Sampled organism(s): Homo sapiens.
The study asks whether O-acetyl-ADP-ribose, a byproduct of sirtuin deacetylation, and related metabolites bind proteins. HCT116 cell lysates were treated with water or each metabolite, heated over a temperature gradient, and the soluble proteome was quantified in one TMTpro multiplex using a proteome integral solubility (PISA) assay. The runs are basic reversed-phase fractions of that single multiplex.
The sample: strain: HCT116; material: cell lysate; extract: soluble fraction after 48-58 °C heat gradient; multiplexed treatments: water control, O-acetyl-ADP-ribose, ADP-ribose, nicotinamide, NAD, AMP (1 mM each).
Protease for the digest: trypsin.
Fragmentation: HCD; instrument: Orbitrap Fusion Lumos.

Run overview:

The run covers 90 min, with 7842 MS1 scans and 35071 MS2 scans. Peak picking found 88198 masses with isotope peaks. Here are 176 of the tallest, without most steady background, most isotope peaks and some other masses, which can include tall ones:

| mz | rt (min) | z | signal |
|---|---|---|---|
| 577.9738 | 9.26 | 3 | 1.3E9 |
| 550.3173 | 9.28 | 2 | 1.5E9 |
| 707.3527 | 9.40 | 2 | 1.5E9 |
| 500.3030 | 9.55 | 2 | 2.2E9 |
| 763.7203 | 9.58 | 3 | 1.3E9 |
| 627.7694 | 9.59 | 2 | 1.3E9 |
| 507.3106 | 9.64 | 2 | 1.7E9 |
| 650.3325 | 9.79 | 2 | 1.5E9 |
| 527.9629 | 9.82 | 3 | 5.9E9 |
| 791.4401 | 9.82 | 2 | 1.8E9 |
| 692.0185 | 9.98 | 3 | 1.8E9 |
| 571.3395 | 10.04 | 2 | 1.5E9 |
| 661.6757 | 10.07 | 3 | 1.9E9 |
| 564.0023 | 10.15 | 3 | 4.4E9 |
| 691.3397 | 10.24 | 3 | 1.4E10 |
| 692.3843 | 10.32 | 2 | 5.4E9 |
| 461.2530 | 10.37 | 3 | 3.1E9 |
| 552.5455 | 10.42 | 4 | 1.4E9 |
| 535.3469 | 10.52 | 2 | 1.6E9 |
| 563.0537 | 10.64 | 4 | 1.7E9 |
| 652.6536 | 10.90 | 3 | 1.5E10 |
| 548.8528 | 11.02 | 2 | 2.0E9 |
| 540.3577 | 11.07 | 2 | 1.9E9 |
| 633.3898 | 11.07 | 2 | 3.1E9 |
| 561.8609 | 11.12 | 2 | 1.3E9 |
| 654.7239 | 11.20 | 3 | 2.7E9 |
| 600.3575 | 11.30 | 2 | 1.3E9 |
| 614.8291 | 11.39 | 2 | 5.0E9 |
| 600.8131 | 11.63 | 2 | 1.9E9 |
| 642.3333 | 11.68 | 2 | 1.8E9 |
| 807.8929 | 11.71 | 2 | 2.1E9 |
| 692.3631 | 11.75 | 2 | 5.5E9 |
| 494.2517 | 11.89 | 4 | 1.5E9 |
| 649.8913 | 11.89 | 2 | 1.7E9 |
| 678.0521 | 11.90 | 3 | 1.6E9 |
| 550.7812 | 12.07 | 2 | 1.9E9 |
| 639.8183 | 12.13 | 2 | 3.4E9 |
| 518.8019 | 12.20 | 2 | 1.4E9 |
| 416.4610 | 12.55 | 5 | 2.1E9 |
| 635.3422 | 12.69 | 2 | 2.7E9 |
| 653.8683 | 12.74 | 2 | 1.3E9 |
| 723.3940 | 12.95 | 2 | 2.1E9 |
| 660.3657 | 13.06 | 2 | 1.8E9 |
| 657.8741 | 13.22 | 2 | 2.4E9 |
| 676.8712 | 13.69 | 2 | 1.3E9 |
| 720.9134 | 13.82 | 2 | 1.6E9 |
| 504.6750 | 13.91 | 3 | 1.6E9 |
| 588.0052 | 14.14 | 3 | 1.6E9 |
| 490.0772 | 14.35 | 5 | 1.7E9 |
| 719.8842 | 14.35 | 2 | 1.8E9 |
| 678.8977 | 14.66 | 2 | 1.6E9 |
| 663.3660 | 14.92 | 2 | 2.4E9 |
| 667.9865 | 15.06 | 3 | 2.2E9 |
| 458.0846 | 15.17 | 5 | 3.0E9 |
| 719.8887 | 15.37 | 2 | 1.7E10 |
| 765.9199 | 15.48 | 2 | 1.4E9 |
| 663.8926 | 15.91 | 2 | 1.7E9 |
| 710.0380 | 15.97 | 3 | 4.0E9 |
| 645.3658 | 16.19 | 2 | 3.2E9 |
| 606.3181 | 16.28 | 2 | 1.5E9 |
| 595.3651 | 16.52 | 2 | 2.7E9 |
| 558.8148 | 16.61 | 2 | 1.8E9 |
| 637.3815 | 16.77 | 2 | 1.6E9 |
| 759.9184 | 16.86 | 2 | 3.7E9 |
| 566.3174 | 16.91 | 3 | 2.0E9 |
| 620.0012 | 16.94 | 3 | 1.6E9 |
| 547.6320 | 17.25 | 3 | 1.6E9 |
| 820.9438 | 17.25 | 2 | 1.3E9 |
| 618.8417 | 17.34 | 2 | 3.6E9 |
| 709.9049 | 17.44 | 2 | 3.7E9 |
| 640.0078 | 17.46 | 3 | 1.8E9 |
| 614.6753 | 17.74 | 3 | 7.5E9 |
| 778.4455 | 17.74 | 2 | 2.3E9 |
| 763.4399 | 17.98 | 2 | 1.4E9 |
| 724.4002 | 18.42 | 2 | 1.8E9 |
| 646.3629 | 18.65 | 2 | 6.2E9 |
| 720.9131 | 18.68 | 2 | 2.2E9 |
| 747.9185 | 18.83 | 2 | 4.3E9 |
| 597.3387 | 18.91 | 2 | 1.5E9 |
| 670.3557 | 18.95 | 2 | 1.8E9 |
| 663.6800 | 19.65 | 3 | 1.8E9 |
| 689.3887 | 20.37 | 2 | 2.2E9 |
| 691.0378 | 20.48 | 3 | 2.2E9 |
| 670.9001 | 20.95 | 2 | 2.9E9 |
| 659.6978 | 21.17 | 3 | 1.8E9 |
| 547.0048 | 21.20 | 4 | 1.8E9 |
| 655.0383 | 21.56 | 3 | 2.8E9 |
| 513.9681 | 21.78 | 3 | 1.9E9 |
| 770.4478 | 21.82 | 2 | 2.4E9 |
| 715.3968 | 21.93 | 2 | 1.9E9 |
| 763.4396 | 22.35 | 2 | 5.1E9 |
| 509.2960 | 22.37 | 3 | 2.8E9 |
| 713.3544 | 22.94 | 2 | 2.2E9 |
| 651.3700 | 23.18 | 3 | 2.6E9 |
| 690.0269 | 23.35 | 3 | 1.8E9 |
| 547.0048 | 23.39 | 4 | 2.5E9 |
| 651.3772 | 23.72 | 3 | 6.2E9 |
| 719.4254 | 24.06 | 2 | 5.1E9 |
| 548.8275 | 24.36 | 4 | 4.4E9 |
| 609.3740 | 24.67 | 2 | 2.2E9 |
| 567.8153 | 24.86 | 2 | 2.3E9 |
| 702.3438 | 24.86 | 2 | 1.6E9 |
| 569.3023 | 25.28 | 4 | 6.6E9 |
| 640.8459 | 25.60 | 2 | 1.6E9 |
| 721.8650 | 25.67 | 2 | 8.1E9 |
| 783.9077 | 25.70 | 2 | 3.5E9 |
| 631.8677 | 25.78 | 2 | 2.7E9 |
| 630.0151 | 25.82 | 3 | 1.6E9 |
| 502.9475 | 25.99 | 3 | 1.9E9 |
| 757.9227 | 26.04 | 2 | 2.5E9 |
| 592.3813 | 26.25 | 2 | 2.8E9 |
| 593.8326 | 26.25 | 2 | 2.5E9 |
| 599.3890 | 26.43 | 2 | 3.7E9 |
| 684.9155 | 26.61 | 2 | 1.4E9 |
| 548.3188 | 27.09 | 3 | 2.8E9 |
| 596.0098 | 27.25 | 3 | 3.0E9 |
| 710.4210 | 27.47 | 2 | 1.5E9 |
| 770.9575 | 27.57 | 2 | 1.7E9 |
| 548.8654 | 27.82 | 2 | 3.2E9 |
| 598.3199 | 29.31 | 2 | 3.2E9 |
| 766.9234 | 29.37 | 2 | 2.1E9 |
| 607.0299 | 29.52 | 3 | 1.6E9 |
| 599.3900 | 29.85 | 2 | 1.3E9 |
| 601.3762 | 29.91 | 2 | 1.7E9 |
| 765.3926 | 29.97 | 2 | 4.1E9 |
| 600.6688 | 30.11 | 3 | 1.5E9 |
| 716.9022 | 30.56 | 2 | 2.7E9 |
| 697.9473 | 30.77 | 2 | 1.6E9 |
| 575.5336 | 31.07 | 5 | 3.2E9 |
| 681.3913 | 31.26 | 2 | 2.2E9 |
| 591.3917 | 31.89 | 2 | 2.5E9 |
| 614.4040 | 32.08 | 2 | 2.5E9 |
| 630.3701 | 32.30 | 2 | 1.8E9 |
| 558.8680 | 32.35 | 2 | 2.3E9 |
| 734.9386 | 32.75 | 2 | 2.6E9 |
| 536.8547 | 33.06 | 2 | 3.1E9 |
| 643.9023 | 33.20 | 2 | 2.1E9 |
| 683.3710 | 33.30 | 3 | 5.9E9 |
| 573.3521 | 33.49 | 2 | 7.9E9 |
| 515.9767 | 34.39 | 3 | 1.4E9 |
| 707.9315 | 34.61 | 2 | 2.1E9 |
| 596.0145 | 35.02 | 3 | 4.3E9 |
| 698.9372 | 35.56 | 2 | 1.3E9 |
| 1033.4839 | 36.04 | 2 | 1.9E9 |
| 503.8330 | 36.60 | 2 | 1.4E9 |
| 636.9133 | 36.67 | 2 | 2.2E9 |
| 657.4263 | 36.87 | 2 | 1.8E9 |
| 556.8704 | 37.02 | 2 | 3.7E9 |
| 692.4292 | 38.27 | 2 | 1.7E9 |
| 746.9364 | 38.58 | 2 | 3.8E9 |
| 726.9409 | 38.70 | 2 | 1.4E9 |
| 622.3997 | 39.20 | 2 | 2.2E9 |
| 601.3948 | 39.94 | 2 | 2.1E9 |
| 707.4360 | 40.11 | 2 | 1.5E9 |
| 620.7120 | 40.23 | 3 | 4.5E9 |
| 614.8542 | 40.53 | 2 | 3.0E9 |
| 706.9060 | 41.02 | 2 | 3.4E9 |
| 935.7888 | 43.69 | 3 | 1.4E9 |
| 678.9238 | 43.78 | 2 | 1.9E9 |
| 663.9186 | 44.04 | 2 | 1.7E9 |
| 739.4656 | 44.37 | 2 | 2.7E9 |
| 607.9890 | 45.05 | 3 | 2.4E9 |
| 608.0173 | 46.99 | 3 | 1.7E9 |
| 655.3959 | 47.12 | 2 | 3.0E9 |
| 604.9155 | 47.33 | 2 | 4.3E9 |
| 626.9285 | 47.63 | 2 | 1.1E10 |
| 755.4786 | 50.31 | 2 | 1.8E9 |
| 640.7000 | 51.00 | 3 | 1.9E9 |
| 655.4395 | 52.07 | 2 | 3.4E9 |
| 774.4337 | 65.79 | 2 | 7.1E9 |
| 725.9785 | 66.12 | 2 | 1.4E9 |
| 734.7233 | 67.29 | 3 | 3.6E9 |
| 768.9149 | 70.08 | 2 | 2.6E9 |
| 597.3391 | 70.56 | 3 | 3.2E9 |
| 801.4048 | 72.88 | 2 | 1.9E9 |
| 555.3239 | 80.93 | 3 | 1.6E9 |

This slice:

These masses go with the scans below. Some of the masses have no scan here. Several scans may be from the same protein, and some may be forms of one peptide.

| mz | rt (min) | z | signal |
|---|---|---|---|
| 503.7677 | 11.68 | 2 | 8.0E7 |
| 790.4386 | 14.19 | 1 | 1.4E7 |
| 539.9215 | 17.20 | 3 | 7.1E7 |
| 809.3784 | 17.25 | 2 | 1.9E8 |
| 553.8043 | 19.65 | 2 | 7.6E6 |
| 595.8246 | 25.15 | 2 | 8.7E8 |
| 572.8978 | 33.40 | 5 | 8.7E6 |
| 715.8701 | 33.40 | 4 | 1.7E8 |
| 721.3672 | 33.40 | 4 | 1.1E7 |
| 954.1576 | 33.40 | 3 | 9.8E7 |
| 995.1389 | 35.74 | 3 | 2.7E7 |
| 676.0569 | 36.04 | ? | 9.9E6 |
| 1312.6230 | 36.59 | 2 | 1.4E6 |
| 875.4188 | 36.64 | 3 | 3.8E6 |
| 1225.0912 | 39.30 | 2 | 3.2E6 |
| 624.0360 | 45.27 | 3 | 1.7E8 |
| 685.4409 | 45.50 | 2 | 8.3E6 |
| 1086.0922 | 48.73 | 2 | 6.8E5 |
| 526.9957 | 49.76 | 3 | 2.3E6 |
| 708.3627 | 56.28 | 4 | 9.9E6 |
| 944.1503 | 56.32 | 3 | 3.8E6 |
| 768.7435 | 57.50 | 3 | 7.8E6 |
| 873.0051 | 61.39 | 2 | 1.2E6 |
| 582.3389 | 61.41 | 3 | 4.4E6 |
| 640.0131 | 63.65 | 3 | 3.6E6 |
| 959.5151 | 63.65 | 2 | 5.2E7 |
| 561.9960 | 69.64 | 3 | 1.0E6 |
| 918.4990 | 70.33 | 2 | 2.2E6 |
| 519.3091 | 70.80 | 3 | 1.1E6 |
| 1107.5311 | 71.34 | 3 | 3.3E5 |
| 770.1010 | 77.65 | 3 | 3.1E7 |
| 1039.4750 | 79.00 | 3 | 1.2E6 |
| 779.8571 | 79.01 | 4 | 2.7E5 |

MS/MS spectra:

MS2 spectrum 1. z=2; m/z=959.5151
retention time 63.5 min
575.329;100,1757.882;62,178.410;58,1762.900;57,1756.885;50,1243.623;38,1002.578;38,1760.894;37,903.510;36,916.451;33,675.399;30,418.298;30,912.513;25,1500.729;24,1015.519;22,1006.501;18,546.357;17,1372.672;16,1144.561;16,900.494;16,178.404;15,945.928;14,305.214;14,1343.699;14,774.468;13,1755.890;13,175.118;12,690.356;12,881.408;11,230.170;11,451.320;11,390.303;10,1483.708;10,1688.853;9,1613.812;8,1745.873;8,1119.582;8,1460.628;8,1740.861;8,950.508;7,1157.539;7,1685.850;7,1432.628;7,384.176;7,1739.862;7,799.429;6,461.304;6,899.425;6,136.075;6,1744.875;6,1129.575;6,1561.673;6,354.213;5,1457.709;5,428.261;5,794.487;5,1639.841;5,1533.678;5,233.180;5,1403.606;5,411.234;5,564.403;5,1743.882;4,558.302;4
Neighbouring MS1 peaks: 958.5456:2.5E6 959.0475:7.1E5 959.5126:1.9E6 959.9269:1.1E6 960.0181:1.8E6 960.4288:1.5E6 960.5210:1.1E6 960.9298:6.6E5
Marked peaks: y1 +R 175.12; y4 +GPV 428.26; y5 +F 575.33; y6 +D 690.36; y8 +PE 916.45; y9 +V 1015.52; y10 +E 1144.56; y11 +V 1243.62; y12 +E 1372.67; y13 +Q 1500.73; b1 +[TMTpro]-L 418.30; b2 +Q 546.36; b3 +E 675.40; b4 +V 774.47; b5 +E 903.51; b6 +V 1002.58; b9 +PED 1343.70; y3-NH3 354.21; y4-NH3 411.23; y5-NH3 558.30; y8-NH3 899.43; y13-NH3 1483.71; a1 390.30; p-H2O^2 950.51; tag ion 305.21
Call: [TMTpro]-LQEVEVPEDFGPVR
Posterior probability: 99%
Alternative assignments: -

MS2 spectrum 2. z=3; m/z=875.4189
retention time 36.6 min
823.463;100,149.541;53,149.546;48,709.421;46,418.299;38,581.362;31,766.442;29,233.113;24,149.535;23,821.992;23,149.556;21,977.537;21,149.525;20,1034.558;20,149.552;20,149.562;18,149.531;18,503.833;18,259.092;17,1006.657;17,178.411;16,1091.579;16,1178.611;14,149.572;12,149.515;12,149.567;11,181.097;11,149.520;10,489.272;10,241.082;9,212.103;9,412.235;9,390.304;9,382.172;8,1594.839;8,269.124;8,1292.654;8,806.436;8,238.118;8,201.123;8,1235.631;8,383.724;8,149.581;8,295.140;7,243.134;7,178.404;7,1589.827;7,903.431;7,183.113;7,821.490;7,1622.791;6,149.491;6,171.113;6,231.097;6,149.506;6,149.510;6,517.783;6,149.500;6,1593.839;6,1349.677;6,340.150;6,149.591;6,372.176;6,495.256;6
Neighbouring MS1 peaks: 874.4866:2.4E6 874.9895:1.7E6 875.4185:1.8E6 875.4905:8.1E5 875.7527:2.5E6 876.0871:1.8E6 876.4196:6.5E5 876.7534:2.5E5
Marked peaks: y2 +VD 233.11; b1 +[TMTpro]-L 418.30; b2 +Y 581.36; b3 +Q 709.42; b4 +G 766.44; b5 +G 823.46; b7 +PG 977.54; b8 +G 1034.56; b9 +G 1091.58; b10 +S 1178.61; b11 +G 1235.63; b12 +G 1292.65; b13 +G 1349.68; b5-NH3 806.44; a1 390.30; GGP internal 212.10; GGPG internal 269.12; IEE internal 372.18
Call: [TMTpro]-LYQGGPGGGSGGGGSGASGGPTIEEVD
Posterior probability: 99%
Alternative assignments: -

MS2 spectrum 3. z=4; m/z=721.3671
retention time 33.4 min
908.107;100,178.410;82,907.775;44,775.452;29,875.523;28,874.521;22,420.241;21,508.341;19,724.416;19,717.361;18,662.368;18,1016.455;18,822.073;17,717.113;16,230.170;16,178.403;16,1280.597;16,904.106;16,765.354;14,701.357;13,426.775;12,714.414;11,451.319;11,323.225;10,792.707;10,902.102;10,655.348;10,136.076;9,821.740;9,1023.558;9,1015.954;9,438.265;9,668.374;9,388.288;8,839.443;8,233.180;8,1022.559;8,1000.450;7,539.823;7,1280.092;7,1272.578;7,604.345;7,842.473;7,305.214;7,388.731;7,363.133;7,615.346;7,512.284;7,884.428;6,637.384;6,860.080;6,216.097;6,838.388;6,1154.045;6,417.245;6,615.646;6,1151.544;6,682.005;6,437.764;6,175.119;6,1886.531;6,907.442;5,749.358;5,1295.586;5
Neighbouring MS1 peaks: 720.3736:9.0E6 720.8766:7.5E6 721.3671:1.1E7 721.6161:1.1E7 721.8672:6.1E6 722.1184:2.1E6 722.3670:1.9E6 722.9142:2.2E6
Marked peaks: nothing assigned
Call: no peptide assigned

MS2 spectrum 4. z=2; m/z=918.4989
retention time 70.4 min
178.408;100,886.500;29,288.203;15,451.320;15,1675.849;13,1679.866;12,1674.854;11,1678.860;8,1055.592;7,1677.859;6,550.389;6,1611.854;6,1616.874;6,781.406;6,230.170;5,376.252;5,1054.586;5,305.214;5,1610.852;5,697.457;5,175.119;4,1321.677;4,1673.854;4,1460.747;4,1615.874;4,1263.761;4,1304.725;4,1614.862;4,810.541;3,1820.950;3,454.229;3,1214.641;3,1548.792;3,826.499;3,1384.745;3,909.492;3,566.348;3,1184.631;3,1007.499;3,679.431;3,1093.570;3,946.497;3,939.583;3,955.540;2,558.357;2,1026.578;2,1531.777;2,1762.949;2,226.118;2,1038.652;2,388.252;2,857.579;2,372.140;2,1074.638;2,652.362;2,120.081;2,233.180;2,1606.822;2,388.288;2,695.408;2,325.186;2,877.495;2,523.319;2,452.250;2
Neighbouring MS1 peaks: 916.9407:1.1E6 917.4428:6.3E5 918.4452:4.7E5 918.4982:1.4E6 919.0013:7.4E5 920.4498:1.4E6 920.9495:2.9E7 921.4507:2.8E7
Marked peaks: y1 +K[TMTpro] 451.32; y2 +D 566.35; y3 +L 679.43; y4 +F 826.50; y5 +E 955.54; y6 +A 1026.58; y8 +GM 1214.64; y10 +GI 1384.75; b1 +[TMTpro]-M[Oxidation] 452.25; b3-CH4SO 558.36; b7-CH4SO 946.50; b8-CH4SO 1093.57; b10-CH4SO 1321.68; p-CH4SO^2 886.50; p-H2O^2 909.49; Imm-F 120.08; tag ion 305.21
Call: [TMTpro]-M[Oxidation]GIGMAEFLDK[TMTpro]
Posterior probability: 90%
Alternative assignments: -

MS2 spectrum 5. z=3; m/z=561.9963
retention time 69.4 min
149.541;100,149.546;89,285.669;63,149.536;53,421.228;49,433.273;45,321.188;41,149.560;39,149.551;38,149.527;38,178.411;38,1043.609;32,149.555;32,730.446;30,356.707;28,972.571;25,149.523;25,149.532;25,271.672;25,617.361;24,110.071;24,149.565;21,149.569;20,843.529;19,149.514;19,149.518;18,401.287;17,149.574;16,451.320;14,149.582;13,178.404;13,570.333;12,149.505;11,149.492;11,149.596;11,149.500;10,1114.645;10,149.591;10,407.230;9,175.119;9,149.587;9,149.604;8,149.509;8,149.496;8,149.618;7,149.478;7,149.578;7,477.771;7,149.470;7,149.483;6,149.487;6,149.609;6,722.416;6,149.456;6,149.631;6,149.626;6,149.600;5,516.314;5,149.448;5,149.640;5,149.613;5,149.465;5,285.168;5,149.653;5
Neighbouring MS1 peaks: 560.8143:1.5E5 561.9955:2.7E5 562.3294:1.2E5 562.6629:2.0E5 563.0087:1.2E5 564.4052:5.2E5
Marked peaks: y1 +R 175.12; y3 +LL 401.29; y4 +D 516.31; y5 +T 617.36; y6 +I 730.45; y7 +I 843.53; y8 +E 972.57; y9 +A 1043.61; y10 +A 1114.65; b1 +[TMTpro]-Q 433.27; b2 +H 570.33; b2^2 285.67; b3^2 +A 321.19; b4^2 +A 356.71; b5^2 +E 421.23; b6^2 +I 477.77; Imm-H 110.07
Call: [TMTpro]-QHAAEIITDLLR
Posterior probability: 99%
Alternative assignments: -

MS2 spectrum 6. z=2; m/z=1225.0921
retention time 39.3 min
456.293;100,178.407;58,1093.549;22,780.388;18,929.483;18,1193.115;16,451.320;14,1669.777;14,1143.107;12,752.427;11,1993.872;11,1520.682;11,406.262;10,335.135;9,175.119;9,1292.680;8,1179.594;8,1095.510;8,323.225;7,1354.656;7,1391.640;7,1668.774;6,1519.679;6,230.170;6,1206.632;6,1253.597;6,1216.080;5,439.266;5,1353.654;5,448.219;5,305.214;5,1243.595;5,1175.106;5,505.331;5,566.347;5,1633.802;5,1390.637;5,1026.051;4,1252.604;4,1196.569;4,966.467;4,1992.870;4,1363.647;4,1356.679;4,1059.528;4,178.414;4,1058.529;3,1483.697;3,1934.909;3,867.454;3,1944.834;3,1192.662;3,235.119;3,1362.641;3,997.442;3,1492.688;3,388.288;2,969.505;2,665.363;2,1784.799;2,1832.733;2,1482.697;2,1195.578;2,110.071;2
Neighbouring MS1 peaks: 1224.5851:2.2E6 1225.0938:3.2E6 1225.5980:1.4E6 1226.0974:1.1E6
Marked peaks: y1 +R 175.12; y4 +PAL 456.29; y8 929.48; y9 +E 1058.53; y10 +H 1195.58; y11 +G 1252.60; y12 +T 1353.65; y13 +E 1482.70; y14 +W 1668.77; b1 +[TMTpro]-T 406.26; b2 +V 505.33; b3 +C[Carbamidomethyl] 665.36; b4 +D 780.39; b5 +W 966.47; b6 +E 1095.51; b9 +TGH 1390.64; b10 +E 1519.68; b14 1992.87; y4-NH3 439.27; a9 1362.64; p-NH3^2 1216.08; Imm-H 110.07; tag ion 305.21; y9 iso1 1059.53; y11 iso1 1253.60; y12 iso1 1354.66; a9 iso1 1363.65; b9 iso1 1391.64; y13 iso1 1483.70; b10 iso1 1520.68; y14 iso1 1669.78; b14 iso1 1993.87
Call: [TMTpro]-TVC[Carbamidomethyl]DWETGHEPFNDPALR with an M+1 precursor
Posterior probability: 90%
Alternative assignments: -

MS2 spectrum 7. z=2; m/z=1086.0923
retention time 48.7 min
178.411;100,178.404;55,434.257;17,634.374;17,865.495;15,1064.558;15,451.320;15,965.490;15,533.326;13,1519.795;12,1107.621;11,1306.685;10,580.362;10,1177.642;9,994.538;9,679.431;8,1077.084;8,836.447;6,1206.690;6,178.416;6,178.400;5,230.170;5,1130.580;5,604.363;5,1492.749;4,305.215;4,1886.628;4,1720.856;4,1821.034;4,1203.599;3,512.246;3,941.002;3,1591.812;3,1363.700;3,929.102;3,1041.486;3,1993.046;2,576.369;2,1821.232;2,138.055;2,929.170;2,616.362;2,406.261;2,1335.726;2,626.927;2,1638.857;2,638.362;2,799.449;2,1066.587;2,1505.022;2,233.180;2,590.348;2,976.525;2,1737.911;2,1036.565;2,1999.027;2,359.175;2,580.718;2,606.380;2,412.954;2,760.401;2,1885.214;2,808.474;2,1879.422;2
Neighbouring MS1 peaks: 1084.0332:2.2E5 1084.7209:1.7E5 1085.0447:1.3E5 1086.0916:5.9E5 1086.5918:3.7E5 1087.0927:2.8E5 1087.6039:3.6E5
Marked peaks: y1 +K[TMTpro] 451.32; y2 +E 580.36; y3 +V 679.43; y4 +E 808.47; y5 +G 865.50; y6 +E 994.54; y7 +L 1107.62; y8 +V 1206.69; y9 +E 1335.73; y11 +TW[Oxidation] 1638.86; y12 +V 1737.91; b1 +[TMTpro]-E 434.26; b2 +V 533.33; b3 +T 634.37; b4 +W[Oxidation] 836.45; b5 +E 965.49; b6 +V 1064.56; b7 +L 1177.64; b8 +E 1306.69; b9 +G 1363.70; b10 +E 1492.75; b11 +V 1591.81; b12 +E 1720.86; y6-H2O 976.53; y10-H2O 1519.80; y10-H2O^2 760.40; b3-H2O 616.36; a1 406.26; a3 606.38; a6 1036.57; p-H2O^2 1077.08; tag ion 305.22
Call: [TMTpro]-EVTW[Oxidation]EVLEGEVEK[TMTpro]
Posterior probability: 90%
Alternative assignments: -

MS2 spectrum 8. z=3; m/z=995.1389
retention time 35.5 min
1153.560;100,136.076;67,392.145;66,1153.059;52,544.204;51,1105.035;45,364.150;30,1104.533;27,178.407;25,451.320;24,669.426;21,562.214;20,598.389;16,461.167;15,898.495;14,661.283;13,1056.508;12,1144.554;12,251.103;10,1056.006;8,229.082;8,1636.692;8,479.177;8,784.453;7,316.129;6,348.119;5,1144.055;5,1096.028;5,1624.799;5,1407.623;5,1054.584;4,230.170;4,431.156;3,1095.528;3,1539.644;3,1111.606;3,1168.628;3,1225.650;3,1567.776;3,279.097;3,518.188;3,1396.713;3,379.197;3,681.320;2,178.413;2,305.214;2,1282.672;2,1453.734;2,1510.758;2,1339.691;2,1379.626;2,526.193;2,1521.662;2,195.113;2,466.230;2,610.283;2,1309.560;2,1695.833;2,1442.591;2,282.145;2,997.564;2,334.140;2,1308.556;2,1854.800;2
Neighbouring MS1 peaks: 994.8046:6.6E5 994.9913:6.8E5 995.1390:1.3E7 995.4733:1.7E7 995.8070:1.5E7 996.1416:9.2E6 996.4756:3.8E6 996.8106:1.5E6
Marked peaks: y1 +K[TMTpro] 451.32; y2 +F 598.39; y3 +A 669.43; y4 +D 784.45; y5 +N 898.50; y6 +V 997.56; y7 +G 1054.58; y8 +G 1111.61; y9 +G 1168.63; y10 +G 1225.65; y11 +G 1282.67; y12 +G 1339.69; y13 +G 1396.71; y14 +G 1453.73; y15 +G 1510.76; y16 +G 1567.78; y17 +G 1624.80; y18 +A 1695.83; y23^2 1056.01; y24^2 +P 1104.53; y25^2 +P 1153.06; b2 +[Acetyl]-AD 229.08; b3 +Y 392.15; b4 +S 479.18; y24-H2O^2 1095.53; y24-NH3^2 1096.03; y25-H2O^2 1144.06; y25-NH3^2 1144.55; b4-H2O 461.17; b5-H2O 562.21; b6-H2O 661.28; b23-H2O 1854.80; a3 364.15; PP internal 195.11; YS internal 251.10; DY internal 279.10; PPS internal 282.15; DAF internal 334.14; PPPS internal 379.20; PPPSS internal 466.23; Imm-Y 136.08; tag ion 305.21; y23^2 iso1 1056.51; y24^2 iso1 1105.04; y25^2 iso1 1153.56
Call: [Acetyl]-ADYSTVPPPSSGSAGGGGGGGGGGGVNDAFK[TMTpro]
Posterior probability: 99%
Alternative assignments: -

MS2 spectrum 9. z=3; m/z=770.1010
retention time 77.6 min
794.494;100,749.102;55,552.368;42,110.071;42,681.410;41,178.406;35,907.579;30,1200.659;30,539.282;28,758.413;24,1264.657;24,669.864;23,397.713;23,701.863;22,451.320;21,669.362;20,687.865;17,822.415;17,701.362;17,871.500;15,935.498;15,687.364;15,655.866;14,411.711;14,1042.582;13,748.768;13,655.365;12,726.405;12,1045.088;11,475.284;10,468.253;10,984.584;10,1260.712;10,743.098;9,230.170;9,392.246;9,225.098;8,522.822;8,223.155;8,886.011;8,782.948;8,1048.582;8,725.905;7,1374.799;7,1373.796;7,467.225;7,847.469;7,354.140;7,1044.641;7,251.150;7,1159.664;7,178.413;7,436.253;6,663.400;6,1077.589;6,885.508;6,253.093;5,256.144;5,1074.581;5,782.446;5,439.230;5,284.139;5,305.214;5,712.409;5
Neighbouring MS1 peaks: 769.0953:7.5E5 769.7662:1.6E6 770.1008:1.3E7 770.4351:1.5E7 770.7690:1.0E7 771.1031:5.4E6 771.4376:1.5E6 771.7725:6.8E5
Marked peaks: y1 +K[TMTpro] 451.32; y2 +T 552.37; y3 +E 681.41; y4 +L 794.49; y5 +I 907.58; y6 +H 1044.64; y6^2 522.82; y7 +D 1159.66; y8 +T 1260.71; y9 +L 1373.80; y12^2 +PWI 885.51; b1 +[TMTpro]-S 392.25; b2 +M[Oxidation] 539.28; b4 +PW 822.42; b5 +I 935.50; b6 +L 1048.58; b8 +TD 1264.66; b9^2 +H 701.36; y3-H2O 663.40; b2-CH4SO 475.28; b4-CH4SO 758.41; b5-CH4SO 871.50; b6-CH4SO 984.58; b8-CH4SO 1200.66; p-CH4SO^3 748.77; HI-CO internal 223.16; DH-CO internal 225.10; HI internal 251.15; DH internal 253.09; PW-CO internal 256.14; PW internal 284.14; TDH internal 354.14; LTDH internal 467.23; Imm-H 110.07; tag ion 305.21; b9^2 iso1 701.86; y12^2 iso1 886.01; y9 iso1 1374.80
Call: [TMTpro]-SM[Oxidation]PWILTDHILETK[TMTpro]
Posterior probability: 99%
Alternative assignments: -

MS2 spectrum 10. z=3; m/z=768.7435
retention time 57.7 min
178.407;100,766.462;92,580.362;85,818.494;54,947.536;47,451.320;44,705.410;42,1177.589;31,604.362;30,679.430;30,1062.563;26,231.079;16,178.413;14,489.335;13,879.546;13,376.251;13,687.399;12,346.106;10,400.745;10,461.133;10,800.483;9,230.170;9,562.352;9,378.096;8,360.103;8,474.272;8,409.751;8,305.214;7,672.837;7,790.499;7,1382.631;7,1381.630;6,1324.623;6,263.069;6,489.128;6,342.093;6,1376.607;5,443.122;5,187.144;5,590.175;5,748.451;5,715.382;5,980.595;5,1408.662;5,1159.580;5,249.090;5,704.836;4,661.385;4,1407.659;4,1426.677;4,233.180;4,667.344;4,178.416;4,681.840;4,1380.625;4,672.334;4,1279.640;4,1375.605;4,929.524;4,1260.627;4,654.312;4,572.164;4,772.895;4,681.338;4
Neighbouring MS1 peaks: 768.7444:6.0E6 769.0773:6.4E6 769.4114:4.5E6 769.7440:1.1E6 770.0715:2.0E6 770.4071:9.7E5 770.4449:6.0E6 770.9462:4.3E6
Marked peaks: y1 +K[TMTpro] 451.32; y2 +E 580.36; y3 +V 679.43; y4 +S 766.46; y5 +I 879.55; y6 +T 980.60; b1 +[TMTpro]-A 376.25; b2 +L 489.34; b3 +D 604.36; b4 +T 705.41; b5 +L 818.49; b6 +E 947.54; b7 +D 1062.56; b8 +D 1177.59; b9 +M[Oxidation] 1324.62; y2-H2O 562.35; y4-H2O 748.45; b4-H2O 687.40; b5-H2O 800.48; b6-H2O 929.52; b8-H2O 1159.58; b9-CH4SO 1260.63; b10-H2O 1407.66; a5 790.50; M[Oxidation]T-H2O internal 231.08; M[Oxidation]T internal 249.09; DM[Oxidation] internal 263.07; EDD-H2O internal 342.09; EDD internal 360.10; DDM[Oxidation] internal 378.10; tag ion 305.21; b10-H2O iso1 1408.66
Call: [TMTpro]-ALDTLEDDM[Oxidation]TISVEK[TMTpro]
Posterior probability: 99%
Alternative assignments: -

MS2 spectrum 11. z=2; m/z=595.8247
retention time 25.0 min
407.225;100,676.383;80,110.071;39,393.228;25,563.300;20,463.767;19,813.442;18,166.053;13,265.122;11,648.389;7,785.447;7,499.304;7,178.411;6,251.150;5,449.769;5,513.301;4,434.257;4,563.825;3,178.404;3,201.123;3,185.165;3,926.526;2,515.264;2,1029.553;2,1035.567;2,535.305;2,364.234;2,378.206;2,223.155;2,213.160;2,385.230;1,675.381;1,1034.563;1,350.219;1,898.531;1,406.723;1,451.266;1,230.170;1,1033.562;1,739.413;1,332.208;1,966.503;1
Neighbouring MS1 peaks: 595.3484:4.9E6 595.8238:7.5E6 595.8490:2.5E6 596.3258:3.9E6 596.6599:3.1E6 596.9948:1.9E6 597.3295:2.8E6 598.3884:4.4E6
Marked peaks: y4 515.26; b1 +[TMTpro]-E 434.26; b2 +E 563.30; b3 +L 676.38; b6 +M[Oxidation]LV 1035.57; y3-H2O 350.22; y4-CH4SO 451.27; a2 535.31; a3 648.39; p-CH4SO^2 563.83; Imm-H 110.07
Call: [TMTpro]-EELM[Oxidation]LVH
Posterior probability: 90%
Alternative assignments: -

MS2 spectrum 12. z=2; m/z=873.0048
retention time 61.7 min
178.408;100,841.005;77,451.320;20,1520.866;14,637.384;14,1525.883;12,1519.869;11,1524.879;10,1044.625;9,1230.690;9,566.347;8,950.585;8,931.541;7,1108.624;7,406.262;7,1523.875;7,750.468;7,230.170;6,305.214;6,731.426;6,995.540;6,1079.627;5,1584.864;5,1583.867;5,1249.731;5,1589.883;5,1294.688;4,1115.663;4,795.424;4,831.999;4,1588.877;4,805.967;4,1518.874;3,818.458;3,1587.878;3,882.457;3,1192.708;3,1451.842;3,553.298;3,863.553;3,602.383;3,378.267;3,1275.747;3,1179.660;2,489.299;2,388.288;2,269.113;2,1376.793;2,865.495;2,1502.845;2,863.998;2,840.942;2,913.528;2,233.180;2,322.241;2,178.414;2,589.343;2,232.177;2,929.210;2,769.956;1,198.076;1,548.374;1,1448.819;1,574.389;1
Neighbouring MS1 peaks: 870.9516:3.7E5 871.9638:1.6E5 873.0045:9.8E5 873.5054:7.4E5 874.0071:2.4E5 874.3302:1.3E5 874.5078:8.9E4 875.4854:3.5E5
Marked peaks: y1 +K[TMTpro] 451.32; y2 +D 566.35; y3 +A 637.38; y4 +I 750.47; y5 +L 863.55; y6 +S 950.59; y7 +E 1079.63; y8 +L 1192.71; b1 +[TMTpro]-T 406.26; b2 +M[Oxidation] 553.30; b4 +LE 795.42; b5 +S 882.46; b6 +L 995.54; b7 +I 1108.62; b8 +A 1179.66; b9 +D 1294.69; y9-CH4SO 1275.75; b2-CH4SO 489.30; b3-CH4SO 602.38; b4-CH4SO 731.43; b5-CH4SO 818.46; b6-CH4SO 931.54; b7-CH4SO 1044.63; b8-CH4SO 1115.66; b9-CH4SO 1230.69; a1 378.27; p-CH4SO^2 841.01; p-H2O^2 864.00; tag ion 305.21
Call: [TMTpro]-TM[Oxidation]LESLIADK[TMTpro]
Posterior probability: 99%
Alternative assignments: -

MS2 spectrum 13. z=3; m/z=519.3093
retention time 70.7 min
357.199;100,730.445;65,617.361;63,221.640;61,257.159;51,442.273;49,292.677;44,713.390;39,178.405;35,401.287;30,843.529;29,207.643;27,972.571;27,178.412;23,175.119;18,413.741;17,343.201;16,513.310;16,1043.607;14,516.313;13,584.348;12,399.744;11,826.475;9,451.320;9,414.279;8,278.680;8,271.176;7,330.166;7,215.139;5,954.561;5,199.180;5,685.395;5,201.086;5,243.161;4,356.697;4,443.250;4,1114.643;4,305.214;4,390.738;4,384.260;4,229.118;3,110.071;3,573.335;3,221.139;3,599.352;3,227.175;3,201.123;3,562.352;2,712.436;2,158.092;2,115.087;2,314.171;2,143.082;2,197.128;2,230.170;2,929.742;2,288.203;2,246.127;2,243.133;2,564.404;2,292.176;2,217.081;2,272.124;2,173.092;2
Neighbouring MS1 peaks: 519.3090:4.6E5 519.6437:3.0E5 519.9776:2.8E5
Compared with scan 5, this peptide measures about 128.06 Da lighter. The peaks in common include scan 5's y3, y4, y5, y6, y7, y8, y9 and y10. Moved by the same mass, divided by the ion's charge: scan 5's b2 to 442.27 (b1 here), b2^2 to 221.64 (b1^2 here), b3^2 to 257.16 (b2^2 here), b4^2 to 292.68 (b3^2 here), b5^2 to 357.20 (b4^2 here).
Marked peaks: y1 +R 175.12; y2 +L 288.20; y3 +L 401.29; y4 +D 516.31; y5 +T 617.36; y6 +I 730.45; y7 +I 843.53; y8 +E 972.57; y9 +A 1043.61; y10 +A 1114.64; b1 +[TMTpro]-H 442.27; b1^2 221.64; b2 +A 513.31; b2^2 257.16; b3 +A 584.35; b3^2 292.68; b4 +E 713.39; b4^2 357.20; b5 +I 826.48; b5^2 413.74; y1-NH3 158.09; y2-NH3 271.18; y3-NH3 384.26; y5-H2O 599.35; y6-H2O 712.44; y8-H2O 954.56; a1 414.28; a4 685.40; AA-CO internal 115.09; AA internal 143.08; AE-CO internal 173.09; IT-H2O internal 197.13; II-CO internal 199.18; AE internal 201.09; DL-CO internal 201.12; IT internal 215.14; TD internal 217.08; II internal 227.18; DL internal 229.12; EI internal 243.13; AAE internal 272.12; AEI internal 314.17; ITD internal 330.17; IITD internal 443.25; Imm-H 110.07; tag ion 305.21
Call: [TMTpro]-HAAEIITDLLR
Posterior probability: 99%
Alternative assignments: -

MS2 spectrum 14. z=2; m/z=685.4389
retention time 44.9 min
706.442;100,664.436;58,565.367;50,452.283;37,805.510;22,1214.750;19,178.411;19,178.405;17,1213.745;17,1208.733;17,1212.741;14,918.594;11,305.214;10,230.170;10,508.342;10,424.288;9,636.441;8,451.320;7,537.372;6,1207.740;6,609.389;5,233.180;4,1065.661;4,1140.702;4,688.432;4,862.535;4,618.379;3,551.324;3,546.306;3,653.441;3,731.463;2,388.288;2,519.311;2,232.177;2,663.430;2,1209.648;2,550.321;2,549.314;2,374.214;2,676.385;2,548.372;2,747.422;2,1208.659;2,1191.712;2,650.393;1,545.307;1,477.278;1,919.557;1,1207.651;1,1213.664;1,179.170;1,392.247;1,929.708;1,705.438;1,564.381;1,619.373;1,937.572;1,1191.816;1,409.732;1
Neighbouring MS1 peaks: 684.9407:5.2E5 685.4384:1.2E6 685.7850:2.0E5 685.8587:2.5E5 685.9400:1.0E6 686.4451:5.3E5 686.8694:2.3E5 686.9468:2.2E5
Marked peaks: y1 +K[TMTpro] 451.32; y2 +G 508.34; y3 +T 609.39; y4 +P 706.44; y5 +V 805.51; y6 +I 918.59; b1 +[TMTpro]-F 452.28; b2 +I 565.37; b3 +V 664.44; b5 +PT 862.54; b6 +G 919.56; y4-H2O 688.43; a1 424.29; a2 537.37; a3 636.44; tag ion 305.21
Call: [TMTpro]-FIVPTGK[TMTpro]
Posterior probability: 99%
Alternative assignments: -

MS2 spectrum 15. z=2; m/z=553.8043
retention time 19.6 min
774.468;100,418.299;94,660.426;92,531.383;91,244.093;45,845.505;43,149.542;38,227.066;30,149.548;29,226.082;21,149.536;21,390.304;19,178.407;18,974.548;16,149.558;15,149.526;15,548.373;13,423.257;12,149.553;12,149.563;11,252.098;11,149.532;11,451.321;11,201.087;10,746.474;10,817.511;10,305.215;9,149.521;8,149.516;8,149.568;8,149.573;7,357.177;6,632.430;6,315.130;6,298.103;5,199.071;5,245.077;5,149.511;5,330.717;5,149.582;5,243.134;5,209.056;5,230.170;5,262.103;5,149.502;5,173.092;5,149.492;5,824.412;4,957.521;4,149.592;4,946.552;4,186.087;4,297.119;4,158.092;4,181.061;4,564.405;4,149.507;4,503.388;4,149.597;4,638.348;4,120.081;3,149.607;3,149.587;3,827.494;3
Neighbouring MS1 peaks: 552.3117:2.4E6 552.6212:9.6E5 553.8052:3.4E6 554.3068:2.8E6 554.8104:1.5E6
Marked peaks: y2 +EN 262.10; b1 +[TMTpro]-I 418.30; b2 +I 531.38; b3 +E 660.43; b4 +N 774.47; b5 +A 845.51; b6 +E 974.55; y2-H2O 244.09; y2-NH3 245.08; y3-H2O 315.13; b5-H2O 827.49; b6-NH3 957.52; a1 390.30; a2 503.39; a3 632.43; a4 746.47; a5 817.51; a6 946.55; NA-CO internal 158.09; AE-CO internal 173.09; NA internal 186.09; AE internal 201.09; IE internal 243.13; IEN internal 357.18; tag ion 305.22
Call: [TMTpro]-IIENAEN
Posterior probability: 90%
Alternative assignments: [TMTpro]-LLENAEN (5%)

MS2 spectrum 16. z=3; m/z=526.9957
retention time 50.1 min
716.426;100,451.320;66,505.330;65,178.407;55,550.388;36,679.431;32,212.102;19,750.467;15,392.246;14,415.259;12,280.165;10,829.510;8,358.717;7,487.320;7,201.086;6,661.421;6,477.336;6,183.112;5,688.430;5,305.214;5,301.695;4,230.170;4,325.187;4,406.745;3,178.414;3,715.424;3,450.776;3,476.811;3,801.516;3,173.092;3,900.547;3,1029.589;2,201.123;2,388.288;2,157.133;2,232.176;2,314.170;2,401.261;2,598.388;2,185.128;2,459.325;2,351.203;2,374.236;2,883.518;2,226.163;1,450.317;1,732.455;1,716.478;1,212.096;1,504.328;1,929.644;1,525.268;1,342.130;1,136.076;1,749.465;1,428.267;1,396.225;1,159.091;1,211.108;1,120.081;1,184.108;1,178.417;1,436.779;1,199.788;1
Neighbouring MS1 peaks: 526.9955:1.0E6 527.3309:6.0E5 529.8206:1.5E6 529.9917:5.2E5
Marked peaks: y1 +K[TMTpro] 451.32; y1^2 226.16; y2 +V 550.39; y3 +E 679.43; y4 +A 750.47; b1 +[TMTpro]-S 392.25; b2 +I 505.33; b4 +PN 716.43; b5 +L 829.51; b6 +A 900.55; b7 +E 1029.59; y3-H2O 661.42; y4-H2O 732.46; b2-H2O 487.32; b6-NH3 883.52; a2 477.34; a4 688.43; a5 801.52; LA-CO internal 157.13; AE-CO internal 173.09; PN-CO internal 184.11; LA internal 185.13; AE internal 201.09; PN internal 212.10; LAE internal 314.17; IPN internal 325.19; PNLA internal 396.23; PNLAE internal 525.27; tag ion 305.21
Call: [TMTpro]-SIPNLAEVK[TMTpro]
Posterior probability: 99%
Alternative assignments: -

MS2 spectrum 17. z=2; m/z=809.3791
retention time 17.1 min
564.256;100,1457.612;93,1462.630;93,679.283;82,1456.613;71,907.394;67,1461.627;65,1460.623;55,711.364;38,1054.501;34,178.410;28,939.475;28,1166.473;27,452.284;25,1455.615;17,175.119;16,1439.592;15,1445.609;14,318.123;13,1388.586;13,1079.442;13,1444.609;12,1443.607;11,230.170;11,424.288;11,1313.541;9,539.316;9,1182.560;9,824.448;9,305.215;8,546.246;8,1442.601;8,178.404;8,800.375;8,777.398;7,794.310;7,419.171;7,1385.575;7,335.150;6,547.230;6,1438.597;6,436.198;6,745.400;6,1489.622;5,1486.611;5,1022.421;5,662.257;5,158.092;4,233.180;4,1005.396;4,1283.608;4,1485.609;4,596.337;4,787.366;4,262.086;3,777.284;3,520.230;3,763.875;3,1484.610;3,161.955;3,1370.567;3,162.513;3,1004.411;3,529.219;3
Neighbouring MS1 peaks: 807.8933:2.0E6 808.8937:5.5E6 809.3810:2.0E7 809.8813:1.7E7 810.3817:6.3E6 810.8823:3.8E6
Marked peaks: y1 +R 175.12; y2 +C[Carbamidomethyl] 335.15; y3 +T 436.20; y4 +Q 564.26; y5 +D 679.28; y6 +D 794.31; y7 +L 907.39; y8 +D 1022.42; y9 +G 1079.44; y10 +S 1166.47; b1 +[TMTpro]-F 452.28; b2 +S 539.32; b3 +G 596.34; b4 +D 711.36; b5 +L 824.45; b6 +D 939.48; b7 +D 1054.50; b8 +Q 1182.56; b9 +T 1283.61; y1-NH3 158.09; y2-NH3 318.12; y3-NH3 419.17; y4-H2O 546.25; y4-NH3 547.23; y5-NH3 662.26; y6-NH3 777.28; y8-H2O 1004.41; y8-NH3 1005.40; a1 424.29; p-H2O^2 800.38; TC[Carbamidomethyl] internal 262.09; tag ion 305.22
Call: [TMTpro]-FSGDLDDQTC[Carbamidomethyl]R
Posterior probability: 99%
Alternative assignments: -

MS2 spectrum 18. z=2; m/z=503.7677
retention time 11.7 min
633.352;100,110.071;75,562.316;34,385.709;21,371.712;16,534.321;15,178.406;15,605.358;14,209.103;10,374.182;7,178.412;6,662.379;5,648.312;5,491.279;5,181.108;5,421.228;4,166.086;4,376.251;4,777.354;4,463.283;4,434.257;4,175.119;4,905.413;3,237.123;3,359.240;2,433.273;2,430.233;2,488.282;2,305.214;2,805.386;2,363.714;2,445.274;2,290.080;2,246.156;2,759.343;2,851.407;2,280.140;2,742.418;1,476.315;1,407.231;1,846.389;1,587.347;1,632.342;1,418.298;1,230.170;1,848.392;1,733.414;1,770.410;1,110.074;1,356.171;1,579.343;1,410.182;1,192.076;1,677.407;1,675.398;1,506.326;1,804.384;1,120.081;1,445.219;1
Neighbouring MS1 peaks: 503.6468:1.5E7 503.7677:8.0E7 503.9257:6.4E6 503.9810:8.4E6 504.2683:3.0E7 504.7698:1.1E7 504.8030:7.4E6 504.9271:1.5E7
Marked peaks: y1 +F 166.09; y2 +A 237.12; y3 +H 374.18; y4 +A 445.22; b1 +[TMTpro]-E 434.26; b2 +G 491.28; b3 +A 562.32; b4 +A 633.35; b5 +H 770.41; b5^2 385.71; b6^2 +A 421.23; y3-H2O 356.17; a2 463.28; a3 534.32; a4 605.36; a5 742.42; AH-CO internal 181.11; AH internal 209.10; AAH internal 280.14; Imm-H 110.07; Imm-F 120.08; tag ion 305.21
Call: [TMTpro]-EGAAHAF
Posterior probability: 98%
Alternative assignments: -

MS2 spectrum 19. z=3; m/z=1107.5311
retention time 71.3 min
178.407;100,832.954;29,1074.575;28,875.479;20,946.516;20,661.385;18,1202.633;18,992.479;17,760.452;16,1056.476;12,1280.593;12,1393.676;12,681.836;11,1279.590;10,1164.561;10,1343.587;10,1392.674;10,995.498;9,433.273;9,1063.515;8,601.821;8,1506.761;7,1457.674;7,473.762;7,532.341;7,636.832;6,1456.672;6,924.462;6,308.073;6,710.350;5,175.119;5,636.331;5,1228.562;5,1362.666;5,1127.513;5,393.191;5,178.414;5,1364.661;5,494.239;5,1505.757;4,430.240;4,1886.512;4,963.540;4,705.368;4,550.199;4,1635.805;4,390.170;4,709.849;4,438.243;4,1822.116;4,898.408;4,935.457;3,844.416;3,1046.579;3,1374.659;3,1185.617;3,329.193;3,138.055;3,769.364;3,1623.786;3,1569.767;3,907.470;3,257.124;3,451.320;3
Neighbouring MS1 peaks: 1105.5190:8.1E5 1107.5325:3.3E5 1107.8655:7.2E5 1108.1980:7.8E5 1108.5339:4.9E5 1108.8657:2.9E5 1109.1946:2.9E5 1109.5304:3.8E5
Marked peaks: y1 +R 175.12; y3 +AM[Oxidation] 393.19; y4 +T 494.24; y6 +QF 769.36; y7 +E 898.41; y9 +GT 1056.48; y10 +A 1127.51; y11 +T 1228.56; y12 +D 1343.59; y13 +L 1456.67; y14 +I 1569.77; b1 +[TMTpro]-Q 433.27; b2 +V 532.34; b3 +E 661.39; b4 +V 760.45; b5 +D 875.48; b6 +A 946.52; b7 +Q 1074.58; b8 +Q 1202.63; b9 +C[Carbamidomethyl] 1362.67; y3-CH4SO 329.19; y4-CH4SO 430.24; y6-CH4SO 705.37; y8-CH4SO 935.46; y9-CH4SO 992.48; y10-CH4SO 1063.52; y11-CH4SO 1164.56; y12-CH4SO 1279.59; y13-CH4SO 1392.67; y14-CH4SO 1505.76; b8-NH3 1185.62; a7 1046.58; M[Oxidation]LE internal 390.17; C[Carbamidomethyl]M[Oxidation]LE internal 550.20; y12-CH4SO iso1 1280.59; y13-CH4SO iso1 1393.68; y13 iso1 1457.67; y14-CH4SO iso1 1506.76
Call: [TMTpro]-QVEVDAQQC[Carbamidomethyl]M[Oxidation]LEILDTAGTEQFTAM[Oxidation]R
Posterior probability: 99%
Alternative assignments: -

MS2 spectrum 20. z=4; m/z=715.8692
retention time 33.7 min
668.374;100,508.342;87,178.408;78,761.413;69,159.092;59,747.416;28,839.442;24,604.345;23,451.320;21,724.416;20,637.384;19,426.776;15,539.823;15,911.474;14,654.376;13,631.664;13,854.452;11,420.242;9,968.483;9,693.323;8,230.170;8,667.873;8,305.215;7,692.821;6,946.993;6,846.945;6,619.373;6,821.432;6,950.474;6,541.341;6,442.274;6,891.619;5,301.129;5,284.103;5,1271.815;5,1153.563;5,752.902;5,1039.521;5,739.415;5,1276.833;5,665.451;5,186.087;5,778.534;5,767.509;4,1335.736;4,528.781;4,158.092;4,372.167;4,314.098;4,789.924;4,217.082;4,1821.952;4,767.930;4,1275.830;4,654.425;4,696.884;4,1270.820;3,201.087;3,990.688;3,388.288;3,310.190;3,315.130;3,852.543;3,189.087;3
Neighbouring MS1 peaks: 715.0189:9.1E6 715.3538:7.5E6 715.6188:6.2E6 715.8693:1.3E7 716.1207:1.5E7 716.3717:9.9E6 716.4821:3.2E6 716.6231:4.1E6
Marked peaks: y1 +K[TMTpro] 451.32; y2 +G 508.34; y3 +E 637.38; y4 +S 724.42; y5 +D 839.44; y6 +E 968.48; y7 +A 1039.52; y8 +N 1153.56; b1 +[TMTpro]-D 420.24; b2 +K[TMTpro] 852.54; b2^2 426.78; b4^2 +PE 539.82; b5^2 +E 604.35; b6 +Q 1335.74; b6^2 668.37; b7^2 +W 761.41; b8^2 +W 854.45; b9 +N 1821.95; b9^2 911.47; b10^2 +A 946.99; y3-H2O 619.37; y3-H2O^2 310.19; y5-H2O 821.43; y6-H2O 950.47; b7-NH3^2 752.90; NA-CO internal 158.09; NA internal 186.09; SE-CO internal 189.09; AE internal 201.09; SE internal 217.08; WN internal 301.13; NAE internal 315.13; WNA internal 372.17; Imm-W 159.09; tag ion 305.22
Call: [TMTpro]-DK[TMTpro]PEEQWWNAEDSEGK[TMTpro]
Posterior probability: 99%
Alternative assignments: -

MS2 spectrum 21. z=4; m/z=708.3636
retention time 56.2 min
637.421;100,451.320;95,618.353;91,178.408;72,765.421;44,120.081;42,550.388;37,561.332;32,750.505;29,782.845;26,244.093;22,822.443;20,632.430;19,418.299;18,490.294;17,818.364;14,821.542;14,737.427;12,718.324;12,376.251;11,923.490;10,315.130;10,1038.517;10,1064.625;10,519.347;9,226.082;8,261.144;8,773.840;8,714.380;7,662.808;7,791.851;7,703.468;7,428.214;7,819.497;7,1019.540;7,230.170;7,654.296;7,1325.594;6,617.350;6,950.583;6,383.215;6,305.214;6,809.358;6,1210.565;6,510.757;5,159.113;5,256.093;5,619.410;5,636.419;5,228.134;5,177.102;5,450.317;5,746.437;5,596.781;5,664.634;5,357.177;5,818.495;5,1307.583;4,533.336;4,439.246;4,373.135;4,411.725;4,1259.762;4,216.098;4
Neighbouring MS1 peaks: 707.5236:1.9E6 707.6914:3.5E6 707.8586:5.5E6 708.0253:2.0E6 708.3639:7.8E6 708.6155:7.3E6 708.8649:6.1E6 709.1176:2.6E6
Marked peaks: y1 +K[TMTpro] 451.32; y2 +V 550.39; y3 +S 637.42; y4 +I 750.51; y5 +A 821.54; y6 +E 950.58; y7 +N 1064.63; b1 +[TMTpro]-A 376.25; b3 +GG 490.29; b4 +A 561.33; b5 +G 618.35; b6 +F 765.42; b7 +G 822.44; b8 +T 923.49; b9 +D 1038.52; b11 +GD 1210.57; b12 +D 1325.59; y3-H2O 619.41; b12-H2O 1307.58; a4 533.34; a6 737.43; DQ-CO internal 216.10; IN internal 228.13; DQ internal 244.09; NEA internal 315.13; INE internal 357.18; DQE internal 373.14; EAIN internal 428.21; Imm-F 120.08; tag ion 305.21
Call: [TMTpro]-AGGAGFGTDGDDQEAINEAISVK[TMTpro]
Posterior probability: 99%
Alternative assignments: -

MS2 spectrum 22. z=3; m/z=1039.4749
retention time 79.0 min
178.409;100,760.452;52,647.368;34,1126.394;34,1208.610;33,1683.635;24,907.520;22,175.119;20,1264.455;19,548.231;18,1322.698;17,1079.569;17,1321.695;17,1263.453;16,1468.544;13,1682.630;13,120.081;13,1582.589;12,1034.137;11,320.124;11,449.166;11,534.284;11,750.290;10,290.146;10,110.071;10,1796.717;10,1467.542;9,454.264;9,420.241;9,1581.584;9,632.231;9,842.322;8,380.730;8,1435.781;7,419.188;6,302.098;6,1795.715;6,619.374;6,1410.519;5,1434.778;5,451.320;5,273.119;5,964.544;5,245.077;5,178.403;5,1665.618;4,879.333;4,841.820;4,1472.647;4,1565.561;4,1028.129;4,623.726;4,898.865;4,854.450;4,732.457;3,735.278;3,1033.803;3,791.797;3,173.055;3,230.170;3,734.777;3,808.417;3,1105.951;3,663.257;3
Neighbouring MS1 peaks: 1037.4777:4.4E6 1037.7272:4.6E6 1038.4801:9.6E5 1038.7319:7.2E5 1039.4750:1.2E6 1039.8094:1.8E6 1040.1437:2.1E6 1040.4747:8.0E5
Marked peaks: y1 +R 175.12; y2 +D 290.15; y3 +E 419.19; y4 +E 548.23; y5 +D 663.26; y6 +S 750.29; y7 +E 879.33; y9 +SC[Carbamidomethyl] 1126.39; y10 +H 1263.45; y10^2 632.23; y11 +F 1410.52; y12 +G 1467.54; y13 +N 1581.58; y14 +T 1682.63; y14^2 841.82; y15 +I 1795.72; b1 +[TMTpro]-D 420.24; b2 +N 534.28; b3 +L 647.37; b4 +L 760.45; b5 +F 907.52; b6 +G 964.54; b7 +D 1079.57; b8 +E 1208.61; b9 +I 1321.70; b10 +I 1434.78; y2-NH3 273.12; y14-NH3 1665.62; a3 619.37; a4 732.46; p-NH3^3 1033.80; GD internal 173.06; DE internal 245.08; GDE internal 302.10; FGD internal 320.12; FGDE internal 449.17; Imm-H 110.07; Imm-F 120.08; p-NH3^3 iso1 1034.14; y10 iso1 1264.46; b9 iso1 1322.70; b10 iso1 1435.78; y12 iso1 1468.54; y13 iso1 1582.59; y14 iso1 1683.64; y15 iso1 1796.72
Call: [TMTpro]-DNLLFGDEIITNGFHSC[Carbamidomethyl]ESDEEDR
Posterior probability: 99%
Alternative assignments: -

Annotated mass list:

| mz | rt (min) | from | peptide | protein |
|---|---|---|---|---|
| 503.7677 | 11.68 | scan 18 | [TMTpro]-EGAAHAF | CAPZA1 (or a close relative) |
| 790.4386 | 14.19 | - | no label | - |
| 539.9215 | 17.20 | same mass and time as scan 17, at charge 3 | [TMTpro]-FSGDLDDQTC[Carbamidomethyl]R | SSB |
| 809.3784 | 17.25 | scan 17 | [TMTpro]-FSGDLDDQTC[Carbamidomethyl]R | SSB |
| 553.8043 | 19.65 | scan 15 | [TMTpro]-IIENAEN | CAPZA1 (or a close relative) |
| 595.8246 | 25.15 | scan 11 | [TMTpro]-EELM[Oxidation]LVH | HDAC6 |
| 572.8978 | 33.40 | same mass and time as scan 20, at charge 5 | [TMTpro]-DK[TMTpro]PEEQWWNAEDSEGK[TMTpro] | CRK |
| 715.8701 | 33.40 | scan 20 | [TMTpro]-DK[TMTpro]PEEQWWNAEDSEGK[TMTpro] | CRK |
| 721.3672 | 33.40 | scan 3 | no label | - |
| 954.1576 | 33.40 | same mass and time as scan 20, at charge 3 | [TMTpro]-DK[TMTpro]PEEQWWNAEDSEGK[TMTpro] | CRK |
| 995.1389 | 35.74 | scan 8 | [Acetyl]-ADYSTVPPPSSGSAGGGGGGGGGGGVNDAFK[TMTpro] | FUBP1 |
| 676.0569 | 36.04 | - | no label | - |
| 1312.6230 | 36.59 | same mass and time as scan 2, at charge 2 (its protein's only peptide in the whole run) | [TMTpro]-LYQGGPGGGSGGGGSGASGGPTIEEVD | HSPA2 (rests on one peptide) |
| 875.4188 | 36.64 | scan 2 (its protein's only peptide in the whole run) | [TMTpro]-LYQGGPGGGSGGGGSGASGGPTIEEVD | HSPA2 (rests on one peptide) |
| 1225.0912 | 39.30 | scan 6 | [TMTpro]-TVC[Carbamidomethyl]DWETGHEPFNDPALR with an M+1 precursor | CYFIP1 |
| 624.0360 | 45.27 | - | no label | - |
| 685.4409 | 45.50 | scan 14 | [TMTpro]-FIVPTGK[TMTpro] | FUBP1 |
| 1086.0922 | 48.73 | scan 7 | [TMTpro]-EVTW[Oxidation]EVLEGEVEK[TMTpro] | SSB |
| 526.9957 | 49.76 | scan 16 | [TMTpro]-SIPNLAEVK[TMTpro] | HDAC6 |
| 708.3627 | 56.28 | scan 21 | [TMTpro]-AGGAGFGTDGDDQEAINEAISVK[TMTpro] | SIRT1 |
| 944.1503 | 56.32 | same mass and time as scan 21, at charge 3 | [TMTpro]-AGGAGFGTDGDDQEAINEAISVK[TMTpro] | SIRT1 |
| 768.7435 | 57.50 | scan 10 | [TMTpro]-ALDTLEDDM[Oxidation]TISVEK[TMTpro] | FDFT1 |
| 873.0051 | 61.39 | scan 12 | [TMTpro]-TM[Oxidation]LESLIADK[TMTpro] | CYFIP1 (or a close relative) |
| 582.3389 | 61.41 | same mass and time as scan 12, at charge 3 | [TMTpro]-TM[Oxidation]LESLIADK[TMTpro] | CYFIP1 (or a close relative) |
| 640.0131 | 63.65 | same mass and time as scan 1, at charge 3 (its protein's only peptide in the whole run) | [TMTpro]-LQEVEVPEDFGPVR | EML2 (rests on one peptide) |
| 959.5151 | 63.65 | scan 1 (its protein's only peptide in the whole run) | [TMTpro]-LQEVEVPEDFGPVR | EML2 (rests on one peptide) |
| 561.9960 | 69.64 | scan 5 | [TMTpro]-QHAAEIITDLLR | FUBP1 |
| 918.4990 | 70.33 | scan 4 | [TMTpro]-M[Oxidation]GIGMAEFLDK[TMTpro] | FDFT1 |
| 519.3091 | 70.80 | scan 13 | [TMTpro]-HAAEIITDLLR | FUBP1 |
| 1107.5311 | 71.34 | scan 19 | [TMTpro]-QVEVDAQQC[Carbamidomethyl]M[Oxidation]LEILDTAGTEQFTAM[Oxidation]R | RAP1B (or a close relative) |
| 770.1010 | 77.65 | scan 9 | [TMTpro]-SM[Oxidation]PWILTDHILETK[TMTpro] | CYFIP1 (or a close relative) |
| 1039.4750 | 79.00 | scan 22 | [TMTpro]-DNLLFGDEIITNGFHSC[Carbamidomethyl]ESDEEDR | SIRT1 |
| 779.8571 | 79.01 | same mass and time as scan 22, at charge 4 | [TMTpro]-DNLLFGDEIITNGFHSC[Carbamidomethyl]ESDEEDR | SIRT1 |

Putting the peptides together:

- Scans 4 and 10: 2 peptides of Squalene synthase (FDFT1, P37268). These scans cover residues 78-92 and 150-160 of its 417 residues.
- Scans 5, 8, 13 and 14: 4 peptides of Far upstream element-binding protein 1 (FUBP1, Q96AE4). These scans cover residues 2-32, 333-344 and 381-387 of its 644 residues.
- Scans 6, 9 and 12: 3 peptides of Cytoplasmic FMR1-interacting protein 1 (CYFIP1, Q7L576). These scans cover residues 517-534, 564-573 and 643-656 of its 1253 residues. 2 of the peptides could also come from a close relative.
- Scans 7 and 17: 2 peptides of Lupus La protein (SSB, P05455). These scans cover residues 236-246 and 300-312 of its 408 residues.
- Scans 11 and 16: 2 peptides of Protein deacetylase HDAC6 (HDAC6, Q9UBN7). These scans cover residues 43-51 and 139-145 of its 1215 residues.
- Scans 15 and 18: 2 peptides of F-actin-capping protein subunit alpha-1 (CAPZA1, P52907). These scans cover residues 48-54 and 231-237 of its 286 residues. Each could also come from a close relative.
- Scans 21 and 22: 2 peptides of NAD-dependent protein deacetylase sirtuin-1 (SIRT1, Q96EB6). These scans cover residues 144-167 and 712-734 of its 747 residues.